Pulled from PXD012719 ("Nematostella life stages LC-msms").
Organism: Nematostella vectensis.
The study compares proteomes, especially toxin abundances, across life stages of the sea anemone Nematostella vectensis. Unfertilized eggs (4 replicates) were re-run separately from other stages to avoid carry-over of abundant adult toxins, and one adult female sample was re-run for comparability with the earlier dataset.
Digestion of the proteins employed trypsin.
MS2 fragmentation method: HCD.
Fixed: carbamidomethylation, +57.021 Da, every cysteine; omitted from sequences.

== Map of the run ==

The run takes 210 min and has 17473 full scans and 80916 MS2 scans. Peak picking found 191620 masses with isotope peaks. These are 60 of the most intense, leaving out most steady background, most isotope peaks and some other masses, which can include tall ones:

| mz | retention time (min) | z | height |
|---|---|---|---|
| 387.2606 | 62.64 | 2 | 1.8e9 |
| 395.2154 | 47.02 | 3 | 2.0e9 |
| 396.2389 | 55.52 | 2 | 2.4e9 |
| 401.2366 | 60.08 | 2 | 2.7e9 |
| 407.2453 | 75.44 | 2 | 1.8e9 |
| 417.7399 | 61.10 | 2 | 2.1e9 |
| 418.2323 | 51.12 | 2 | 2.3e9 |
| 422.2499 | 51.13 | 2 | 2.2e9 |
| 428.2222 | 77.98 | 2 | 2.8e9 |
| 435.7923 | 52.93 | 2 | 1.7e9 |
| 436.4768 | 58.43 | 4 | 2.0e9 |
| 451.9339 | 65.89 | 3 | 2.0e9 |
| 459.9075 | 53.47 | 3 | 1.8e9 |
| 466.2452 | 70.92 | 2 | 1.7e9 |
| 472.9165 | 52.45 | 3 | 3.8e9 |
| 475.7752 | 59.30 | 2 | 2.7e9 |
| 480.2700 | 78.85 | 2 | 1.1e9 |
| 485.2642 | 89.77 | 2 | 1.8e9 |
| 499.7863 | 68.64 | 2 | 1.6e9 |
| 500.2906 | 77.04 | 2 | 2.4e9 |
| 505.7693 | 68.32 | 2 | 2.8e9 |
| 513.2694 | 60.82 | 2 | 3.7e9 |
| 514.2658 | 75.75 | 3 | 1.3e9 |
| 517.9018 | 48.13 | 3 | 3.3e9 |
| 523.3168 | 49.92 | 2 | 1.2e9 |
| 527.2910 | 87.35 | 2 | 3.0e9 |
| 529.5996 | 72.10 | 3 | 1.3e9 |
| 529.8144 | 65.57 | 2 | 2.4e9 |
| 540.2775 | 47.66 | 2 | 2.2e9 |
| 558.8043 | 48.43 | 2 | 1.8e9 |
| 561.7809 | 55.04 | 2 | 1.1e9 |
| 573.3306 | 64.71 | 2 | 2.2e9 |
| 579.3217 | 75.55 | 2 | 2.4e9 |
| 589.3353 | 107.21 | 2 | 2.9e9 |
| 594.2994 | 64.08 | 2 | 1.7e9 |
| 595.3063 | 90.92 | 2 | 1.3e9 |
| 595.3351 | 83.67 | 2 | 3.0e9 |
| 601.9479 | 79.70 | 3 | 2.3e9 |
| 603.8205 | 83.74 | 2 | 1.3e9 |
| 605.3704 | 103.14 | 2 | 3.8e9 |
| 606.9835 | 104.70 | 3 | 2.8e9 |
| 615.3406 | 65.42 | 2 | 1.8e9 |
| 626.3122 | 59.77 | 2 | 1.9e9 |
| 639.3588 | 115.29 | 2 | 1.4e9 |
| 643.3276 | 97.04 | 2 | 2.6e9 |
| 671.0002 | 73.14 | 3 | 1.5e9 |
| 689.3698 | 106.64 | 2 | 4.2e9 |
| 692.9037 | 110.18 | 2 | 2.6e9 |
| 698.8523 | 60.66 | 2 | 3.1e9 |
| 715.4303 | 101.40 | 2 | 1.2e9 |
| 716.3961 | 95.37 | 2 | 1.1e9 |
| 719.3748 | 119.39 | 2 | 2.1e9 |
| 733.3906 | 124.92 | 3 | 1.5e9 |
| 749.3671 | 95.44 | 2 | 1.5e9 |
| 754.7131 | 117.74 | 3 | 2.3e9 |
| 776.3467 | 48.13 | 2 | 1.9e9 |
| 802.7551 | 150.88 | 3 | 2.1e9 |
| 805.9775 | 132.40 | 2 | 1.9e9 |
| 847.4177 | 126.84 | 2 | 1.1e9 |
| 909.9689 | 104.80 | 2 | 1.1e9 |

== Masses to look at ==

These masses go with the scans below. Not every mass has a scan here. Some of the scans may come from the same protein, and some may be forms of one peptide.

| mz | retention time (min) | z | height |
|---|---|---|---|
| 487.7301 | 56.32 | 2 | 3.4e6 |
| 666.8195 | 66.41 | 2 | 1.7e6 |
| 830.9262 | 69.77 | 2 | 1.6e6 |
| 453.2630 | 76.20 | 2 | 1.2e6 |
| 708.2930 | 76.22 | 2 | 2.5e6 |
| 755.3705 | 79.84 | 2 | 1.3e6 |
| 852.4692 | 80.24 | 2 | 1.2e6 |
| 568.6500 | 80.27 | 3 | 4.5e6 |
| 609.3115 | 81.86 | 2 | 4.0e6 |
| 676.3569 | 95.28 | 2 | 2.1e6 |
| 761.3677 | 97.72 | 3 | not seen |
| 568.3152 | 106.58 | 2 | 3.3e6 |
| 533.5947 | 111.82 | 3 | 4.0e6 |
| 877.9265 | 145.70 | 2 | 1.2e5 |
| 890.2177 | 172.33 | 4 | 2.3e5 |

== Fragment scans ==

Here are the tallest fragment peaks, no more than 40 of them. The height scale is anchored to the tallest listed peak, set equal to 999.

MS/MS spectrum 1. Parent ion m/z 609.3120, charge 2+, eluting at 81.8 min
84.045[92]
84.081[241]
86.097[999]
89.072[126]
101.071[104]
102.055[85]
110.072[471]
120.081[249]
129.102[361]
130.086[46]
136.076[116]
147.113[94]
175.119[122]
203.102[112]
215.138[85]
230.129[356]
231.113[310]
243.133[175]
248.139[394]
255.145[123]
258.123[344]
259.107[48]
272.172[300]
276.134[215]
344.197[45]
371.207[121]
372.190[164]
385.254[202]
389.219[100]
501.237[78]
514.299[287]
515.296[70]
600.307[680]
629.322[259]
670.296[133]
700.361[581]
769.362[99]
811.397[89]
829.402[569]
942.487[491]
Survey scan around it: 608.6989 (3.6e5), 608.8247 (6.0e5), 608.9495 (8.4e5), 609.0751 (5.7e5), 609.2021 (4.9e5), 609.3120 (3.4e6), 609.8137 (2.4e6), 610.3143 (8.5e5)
Ions assigned: y1 175.119; y2 272.172; y3 385.254; y4 514.299; y5 629.322; y6 700.361; y7 829.402; y8 942.487; b2 276.134; b3 389.219; y2-NH3 255.145; y7-H2O 811.397; b2-H2O 258.123; b2-NH3 259.107; b3-H2O 371.207; b3-NH3 372.190; b4-NH3 501.237; a1 101.071; a2 248.139; parent-H2O++ 600.307; internal-LE-CO 215.138; internal-LE 243.133; Imm-E-H2O 84.045; Imm-L/I 86.097; Imm-E 102.055; Imm-F 120.081
Putative peptide: QFLEADELPR
Probability: 99%
Source protein: Sorting nexin-2 (NEMVEDRAFT_v1g134716, A7SW17)

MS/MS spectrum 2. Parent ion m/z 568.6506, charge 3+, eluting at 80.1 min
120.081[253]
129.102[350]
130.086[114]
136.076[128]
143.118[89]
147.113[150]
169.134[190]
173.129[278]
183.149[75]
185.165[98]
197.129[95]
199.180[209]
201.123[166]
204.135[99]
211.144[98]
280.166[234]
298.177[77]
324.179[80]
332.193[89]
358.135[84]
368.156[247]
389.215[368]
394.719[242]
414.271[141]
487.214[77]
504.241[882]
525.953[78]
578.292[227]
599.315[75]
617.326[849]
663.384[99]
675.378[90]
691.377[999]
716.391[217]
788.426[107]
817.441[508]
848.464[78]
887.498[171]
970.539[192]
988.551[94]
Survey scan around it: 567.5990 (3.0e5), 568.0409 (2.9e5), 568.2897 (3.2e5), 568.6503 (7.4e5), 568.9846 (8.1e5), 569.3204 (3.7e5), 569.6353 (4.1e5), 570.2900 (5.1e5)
Ions assigned: y1 147.113; y3 332.193; y4 389.215; y5 504.241; y6 617.326; y7 716.391; y8 817.441; b3 368.156; b5 578.292; b6 691.377; b7 788.426; b7++ 394.719; b8 887.498; b9 988.551; y1-H2O 129.102; y1-NH3 130.086; y5-NH3 487.214; b9-H2O 970.539; a6 663.384; internal-PV-CO 169.134; internal-VT-CO 173.129; internal-PL-CO 183.149; internal-PV 197.129; internal-VT 201.123; internal-PL 211.144; internal-PVT-H2O 280.166; internal-PVT 298.177; internal-N(+0.98)GGQ 358.135
Putative peptide: TEHPLLPVTVIN(+0.98)GGQK
Probability: 99%
Source protein: Gelsolin-like domain-containing protein (NEMVEDRAFT_v1g243391, A7S7K4)

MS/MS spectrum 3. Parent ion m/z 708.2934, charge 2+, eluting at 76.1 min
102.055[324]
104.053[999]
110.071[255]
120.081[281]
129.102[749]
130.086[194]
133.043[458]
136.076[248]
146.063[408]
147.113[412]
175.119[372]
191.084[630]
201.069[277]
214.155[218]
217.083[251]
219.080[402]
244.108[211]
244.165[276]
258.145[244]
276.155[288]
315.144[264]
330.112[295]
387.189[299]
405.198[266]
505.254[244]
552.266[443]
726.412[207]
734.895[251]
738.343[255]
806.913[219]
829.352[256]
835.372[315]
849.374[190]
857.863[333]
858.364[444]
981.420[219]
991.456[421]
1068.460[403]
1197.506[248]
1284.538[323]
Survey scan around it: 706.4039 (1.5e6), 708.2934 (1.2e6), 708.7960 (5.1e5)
Ions assigned: y1 147.113; y2 276.155; y3 405.198; y4 552.266; y5 738.343; y8 1068.460; y9 1197.506; y10 1284.538; b2 219.080; y1-H2O 129.102; y1-NH3 130.086; y2-H2O 258.145; y3-H2O 387.189; y6-NH3 849.374; b2-H2O 201.069; b3-H2O 330.112; a2 191.084; internal-SE 217.083; internal-QW 315.144; Imm-E 102.055; Imm-M 104.053; Imm-F 120.081
Putative peptide: MSESDQWFEEK
Probability: 99%
Source protein: Sorting nexin-2 (NEMVEDRAFT_v1g134716, A7SW17)

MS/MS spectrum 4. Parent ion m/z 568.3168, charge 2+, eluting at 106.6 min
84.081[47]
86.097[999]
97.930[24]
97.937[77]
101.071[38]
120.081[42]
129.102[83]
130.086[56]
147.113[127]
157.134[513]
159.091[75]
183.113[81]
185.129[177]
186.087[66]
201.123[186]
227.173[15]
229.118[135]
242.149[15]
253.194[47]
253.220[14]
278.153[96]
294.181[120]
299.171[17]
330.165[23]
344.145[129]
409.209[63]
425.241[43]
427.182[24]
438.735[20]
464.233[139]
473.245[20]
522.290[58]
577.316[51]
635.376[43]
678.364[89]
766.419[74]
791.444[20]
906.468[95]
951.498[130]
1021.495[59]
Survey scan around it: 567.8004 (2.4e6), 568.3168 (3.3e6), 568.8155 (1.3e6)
Ions assigned: y1 147.113; y2 294.181; y3 409.209; y4 522.290; y5 635.376; y6 766.419; y8 951.498; b2 185.129; b3 242.149; y1-H2O 129.102; y1-NH3 130.086; y7-H2O++ 438.735; a2 157.134; internal-GQ 186.087; internal-LD-CO 201.123; internal-LL 227.173; internal-LD 229.118; internal-LGQ 299.171; internal-MLLD 473.245; Imm-K-NH3 84.081; Imm-L/I 86.097; Imm-Q 101.071; Imm-F 120.081
Putative peptide: ALGQMLLDFK
Probability: 90%
Source protein: Uncharacterized protein (NEMVEDRAFT_v1g162091, A7RRZ1)

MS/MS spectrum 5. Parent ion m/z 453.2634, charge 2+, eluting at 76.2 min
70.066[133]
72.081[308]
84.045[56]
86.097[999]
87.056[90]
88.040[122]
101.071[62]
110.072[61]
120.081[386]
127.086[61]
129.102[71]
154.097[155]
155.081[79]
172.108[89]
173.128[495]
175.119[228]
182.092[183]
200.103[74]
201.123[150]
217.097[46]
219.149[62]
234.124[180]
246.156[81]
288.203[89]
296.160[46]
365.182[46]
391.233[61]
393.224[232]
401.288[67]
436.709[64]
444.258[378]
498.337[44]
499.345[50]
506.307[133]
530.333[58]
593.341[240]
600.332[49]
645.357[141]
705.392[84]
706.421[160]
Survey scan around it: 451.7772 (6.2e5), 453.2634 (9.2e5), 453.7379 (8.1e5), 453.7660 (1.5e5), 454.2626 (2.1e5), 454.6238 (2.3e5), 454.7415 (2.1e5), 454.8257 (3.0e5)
Ions assigned: y1 175.119; y2 246.156; y3 393.224; y4 506.307; y5 593.341; y6 706.421; b2 200.103; b2-H2O 182.092; b3-NH3 296.160; a1 101.071; a2 172.108; parent-H2O++ 444.258; internal-LS-CO 173.128; internal-LS 201.123; Imm-Q-NH3 84.045; Imm-L/I 86.097; Imm-F 120.081
Putative peptide: QALSIFAR
Probability: 99%
Source protein: Uncharacterized protein (NEMVEDRAFT_v1g162091, A7RRZ1)

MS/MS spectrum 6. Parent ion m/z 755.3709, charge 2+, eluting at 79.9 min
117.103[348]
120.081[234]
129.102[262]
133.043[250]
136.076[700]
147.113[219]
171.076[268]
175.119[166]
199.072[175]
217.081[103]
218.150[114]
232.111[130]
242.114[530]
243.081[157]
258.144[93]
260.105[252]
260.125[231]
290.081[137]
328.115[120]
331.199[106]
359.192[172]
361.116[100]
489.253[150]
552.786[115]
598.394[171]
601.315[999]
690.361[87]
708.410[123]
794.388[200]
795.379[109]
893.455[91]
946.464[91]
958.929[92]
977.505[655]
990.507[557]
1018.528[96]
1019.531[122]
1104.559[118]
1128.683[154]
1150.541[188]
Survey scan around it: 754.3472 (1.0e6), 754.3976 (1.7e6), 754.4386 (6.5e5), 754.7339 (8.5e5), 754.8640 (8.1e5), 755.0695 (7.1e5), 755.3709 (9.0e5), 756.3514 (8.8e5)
Ions assigned: y1 147.113; y8 794.388; y9 893.455; y10 990.507; y11 1150.541; b3 260.125; b4 359.192; y1-H2O 129.102; b2-H2O 171.076; b3-H2O 242.114; a4 331.199; Imm-F 120.081; Imm-C(cam) 133.043
Putative peptide: STAVCPVGGPFASMK selected as M+1
Probability: 90%
Source protein: Uncharacterized protein (NEMVEDRAFT_v1g162091, A7RRZ1)

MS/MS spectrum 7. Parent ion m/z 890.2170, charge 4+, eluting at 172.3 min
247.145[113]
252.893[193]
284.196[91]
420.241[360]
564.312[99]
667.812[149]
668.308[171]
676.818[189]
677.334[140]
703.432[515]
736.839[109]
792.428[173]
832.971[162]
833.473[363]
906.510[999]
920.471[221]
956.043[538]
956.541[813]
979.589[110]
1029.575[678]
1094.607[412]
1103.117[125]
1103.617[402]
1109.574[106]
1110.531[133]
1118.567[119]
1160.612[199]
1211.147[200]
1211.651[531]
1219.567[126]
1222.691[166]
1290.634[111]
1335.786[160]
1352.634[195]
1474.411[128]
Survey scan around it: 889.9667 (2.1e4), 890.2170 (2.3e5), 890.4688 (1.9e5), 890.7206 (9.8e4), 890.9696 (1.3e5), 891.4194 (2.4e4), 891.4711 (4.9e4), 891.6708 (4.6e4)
Ions assigned: y4 420.241; y7 703.432; y9 979.589; y10 1094.607; y11 1222.691; y12 1335.786; y15++ 832.971; y16++ 906.510; y17++ 956.043; y18++ 1029.575; y19++ 1103.117; y20++ 1160.612; y21++ 1211.147; b5 564.312; b7 792.428; b8 920.471; b12 1352.634; b12++ 676.818; b12-H2O++ 667.812; b12-NH3++ 668.308; internal-FV 247.145; internal-IGL 284.196; y15++ 13C 833.473; y17++ 13C 956.541; y19++ 13C 1103.617; y21++ 13C 1211.651
Putative peptide: IEALHVEQSETDFFVFSELLKDYIGLISSVK selected as M+1
Probability: 99%
Source protein: Sorting nexin-2 (NEMVEDRAFT_v1g134716, A7SW17)

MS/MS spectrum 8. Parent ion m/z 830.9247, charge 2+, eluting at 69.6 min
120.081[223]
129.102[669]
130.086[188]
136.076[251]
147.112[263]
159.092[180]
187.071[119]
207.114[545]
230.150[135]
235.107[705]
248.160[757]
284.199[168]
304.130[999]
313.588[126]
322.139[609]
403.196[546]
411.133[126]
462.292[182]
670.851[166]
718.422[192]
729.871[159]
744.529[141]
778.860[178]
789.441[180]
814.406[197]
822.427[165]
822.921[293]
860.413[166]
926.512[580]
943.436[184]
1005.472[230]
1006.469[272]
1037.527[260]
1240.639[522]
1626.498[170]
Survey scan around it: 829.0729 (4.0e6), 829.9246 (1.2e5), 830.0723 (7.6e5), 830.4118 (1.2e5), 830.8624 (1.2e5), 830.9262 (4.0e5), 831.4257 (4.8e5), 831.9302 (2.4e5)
Ions assigned: y1 147.112; y2 248.160; y4 462.292; y7 789.441; y8 926.512; y10 1240.639; b2 235.107; b3 322.139; b8 943.436; y1-H2O 129.102; y1-NH3 130.086; y2-H2O 230.150; y9-NH3 1037.527; b3-H2O 304.130; b4-H2O 403.196; a2 207.114; Imm-Y 136.076; Imm-W 159.092
Putative peptide: AYSVWQHAQQTLTK
Probability: 99%
Source protein: Sorting nexin-2 (NEMVEDRAFT_v1g134716, A7SW17)

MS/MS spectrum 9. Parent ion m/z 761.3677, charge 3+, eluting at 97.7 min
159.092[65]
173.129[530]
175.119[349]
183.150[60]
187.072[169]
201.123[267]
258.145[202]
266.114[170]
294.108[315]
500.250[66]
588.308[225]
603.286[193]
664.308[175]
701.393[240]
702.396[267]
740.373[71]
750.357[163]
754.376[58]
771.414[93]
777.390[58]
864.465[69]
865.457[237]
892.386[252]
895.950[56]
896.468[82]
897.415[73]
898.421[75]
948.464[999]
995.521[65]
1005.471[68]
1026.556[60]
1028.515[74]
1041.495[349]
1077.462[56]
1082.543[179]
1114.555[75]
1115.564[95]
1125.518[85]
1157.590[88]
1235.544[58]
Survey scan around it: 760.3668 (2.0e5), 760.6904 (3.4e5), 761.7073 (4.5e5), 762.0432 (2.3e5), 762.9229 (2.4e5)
Ions assigned: y1 175.119; y6 603.286; y7 750.357; y8 897.415; y10 1125.518; y17++ 948.464; y19++ 1041.495; b2 201.123; b3 258.145; b11 1157.590; a2 173.129; internal-GE 187.072; y8 13C 898.421
Putative peptide: SLGEPSGRPLYPMFFGGGQER
Probability: 90%
Source protein: Selenocysteine lyase (NEMVEDRAFT_v1g139992, A7T075)

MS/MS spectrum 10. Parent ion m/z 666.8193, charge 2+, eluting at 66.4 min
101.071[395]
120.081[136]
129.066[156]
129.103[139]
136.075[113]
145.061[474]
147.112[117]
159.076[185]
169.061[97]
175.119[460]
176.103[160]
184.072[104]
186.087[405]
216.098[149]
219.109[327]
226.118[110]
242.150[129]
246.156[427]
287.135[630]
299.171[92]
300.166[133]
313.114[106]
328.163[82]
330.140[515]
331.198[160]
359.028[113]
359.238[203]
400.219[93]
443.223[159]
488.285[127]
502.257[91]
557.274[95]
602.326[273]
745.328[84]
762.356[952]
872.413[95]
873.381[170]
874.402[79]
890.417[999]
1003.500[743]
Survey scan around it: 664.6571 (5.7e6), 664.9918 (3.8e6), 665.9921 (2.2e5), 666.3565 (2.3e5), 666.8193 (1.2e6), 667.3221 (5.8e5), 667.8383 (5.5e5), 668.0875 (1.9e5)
Ions assigned: y1 175.119; y2 246.156; y3 359.238; y4 488.285; y5 602.326; y6 762.356; y7 890.417; y8 1003.500; y8++ 502.257; b1 145.061; b3 330.140; b4 443.223; y6-NH3 745.328; y7-H2O 872.413; y7-NH3 873.381; y9-H2O++ 557.274; b2-H2O 184.072; b3-NH3 313.114; internal-GQ 186.087; internal-QL 242.150; internal-GQL 299.171; Imm-Q 101.071
Putative peptide: (+43.01)-TGQLQCNEIAR
Probability: 90%
Source protein: Gelsolin-like domain-containing protein (NEMVEDRAFT_v1g243391, A7S7K4)

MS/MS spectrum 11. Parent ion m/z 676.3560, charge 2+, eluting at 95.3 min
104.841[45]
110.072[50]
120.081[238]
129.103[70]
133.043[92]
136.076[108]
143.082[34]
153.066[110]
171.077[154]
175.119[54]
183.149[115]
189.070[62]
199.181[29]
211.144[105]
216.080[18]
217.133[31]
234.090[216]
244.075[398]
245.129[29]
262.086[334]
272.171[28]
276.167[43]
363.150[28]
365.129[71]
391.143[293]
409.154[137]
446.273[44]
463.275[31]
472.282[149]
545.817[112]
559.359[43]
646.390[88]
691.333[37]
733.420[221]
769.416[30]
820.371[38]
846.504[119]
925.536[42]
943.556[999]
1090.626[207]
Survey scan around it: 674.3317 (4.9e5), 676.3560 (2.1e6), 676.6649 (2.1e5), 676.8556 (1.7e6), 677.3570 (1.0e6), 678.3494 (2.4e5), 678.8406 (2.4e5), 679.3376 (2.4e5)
Ions assigned: y1 175.119; y2 276.167; y4 446.273; y5 559.359; y6 646.390; y7 733.420; y8 846.504; y9 943.556; y9++ 472.282; y10 1090.626; y10++ 545.817; b2 262.086; b3 409.154; y9-H2O++ 463.275; b2-H2O 244.075; b3-H2O 391.143; a1 133.043; a2 234.090; internal-PL-CO 183.149; internal-PL 211.144; internal-FP-CO 217.133; internal-FP 245.129; Imm-F 120.081
Putative peptide: CTFPLSSLAVTR
Probability: 99%
Source protein: Uncharacterized protein (NEMVEDRAFT_v1g162091, A7RRZ1)

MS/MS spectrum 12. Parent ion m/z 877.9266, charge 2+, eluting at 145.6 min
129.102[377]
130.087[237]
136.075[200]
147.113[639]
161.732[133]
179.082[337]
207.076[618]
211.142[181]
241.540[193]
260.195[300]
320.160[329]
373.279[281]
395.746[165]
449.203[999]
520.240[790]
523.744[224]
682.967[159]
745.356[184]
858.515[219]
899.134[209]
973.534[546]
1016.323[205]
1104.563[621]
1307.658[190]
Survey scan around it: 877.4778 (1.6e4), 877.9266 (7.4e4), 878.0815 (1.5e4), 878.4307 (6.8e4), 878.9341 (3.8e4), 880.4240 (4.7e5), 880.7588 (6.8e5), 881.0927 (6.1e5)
Ions assigned: y1 147.113; y2 260.195; y3 373.279; y8 973.534; y9 1104.563; b1 207.076; b2 320.160; b3 449.203; b4 520.240; y1-H2O 129.102; y1-NH3 130.087; a1 179.082; Imm-Y 136.075
Putative peptide: (+43.01)-YLEAMMDTQQQLIK
Probability: 90%
Source protein: Sorting nexin-2 (NEMVEDRAFT_v1g134716, A7SW17)

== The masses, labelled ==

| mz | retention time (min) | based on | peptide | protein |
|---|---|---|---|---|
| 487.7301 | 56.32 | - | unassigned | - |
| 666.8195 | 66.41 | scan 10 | (+43.01)-TGQLQCNEIAR | Gelsolin-like domain-containing protein (A7S7K4) |
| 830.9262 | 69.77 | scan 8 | AYSVWQHAQQTLTK | Sorting nexin-2 (A7SW17) |
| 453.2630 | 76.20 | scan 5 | QALSIFAR | Uncharacterized protein (A7RRZ1) |
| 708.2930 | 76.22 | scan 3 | MSESDQWFEEK | Sorting nexin-2 (A7SW17) |
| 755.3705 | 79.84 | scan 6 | STAVCPVGGPFASMK selected as M+1 | Uncharacterized protein (A7RRZ1) |
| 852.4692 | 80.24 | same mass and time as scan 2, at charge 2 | TEHPLLPVTVIN(+0.98)GGQK | Gelsolin-like domain-containing protein (A7S7K4) |
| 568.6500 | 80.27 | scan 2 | TEHPLLPVTVIN(+0.98)GGQK | Gelsolin-like domain-containing protein (A7S7K4) |
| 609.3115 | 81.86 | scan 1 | QFLEADELPR | Sorting nexin-2 (A7SW17) |
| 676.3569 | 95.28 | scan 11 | CTFPLSSLAVTR | Uncharacterized protein (A7RRZ1) |
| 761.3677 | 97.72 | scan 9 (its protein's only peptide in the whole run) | SLGEPSGRPLYPMFFGGGQER | Selenocysteine lyase (A7T075) (rests on one peptide) |
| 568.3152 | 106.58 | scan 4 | ALGQMLLDFK | Uncharacterized protein (A7RRZ1) |
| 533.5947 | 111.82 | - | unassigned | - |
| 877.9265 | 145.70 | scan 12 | (+43.01)-YLEAMMDTQQQLIK | Sorting nexin-2 (A7SW17) |
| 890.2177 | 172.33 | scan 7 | IEALHVEQSETDFFVFSELLKDYIGLISSVK selected as M+1 | Sorting nexin-2 (A7SW17) |

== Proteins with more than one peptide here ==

- Scans 1, 3, 7, 8 and 12: 5 peptides of Sorting nexin-2 (NEMVEDRAFT_v1g134716, A7SW17). These scans cover residues 132-141, 171-181, 246-276, 285-298 and 365-378 of its 391 residues.
- Scans 2 and 10: 2 peptides of Gelsolin-like domain-containing protein (NEMVEDRAFT_v1g243391, A7S7K4). These scans cover residues 283-293 and 343-358 of its 366 residues.
- Scans 4, 5, 6 and 11: 4 peptides of Uncharacterized protein (NEMVEDRAFT_v1g162091, A7RRZ1). These scans cover residues 141-155, 221-228, 314-325 and 386-395 of its 411 residues.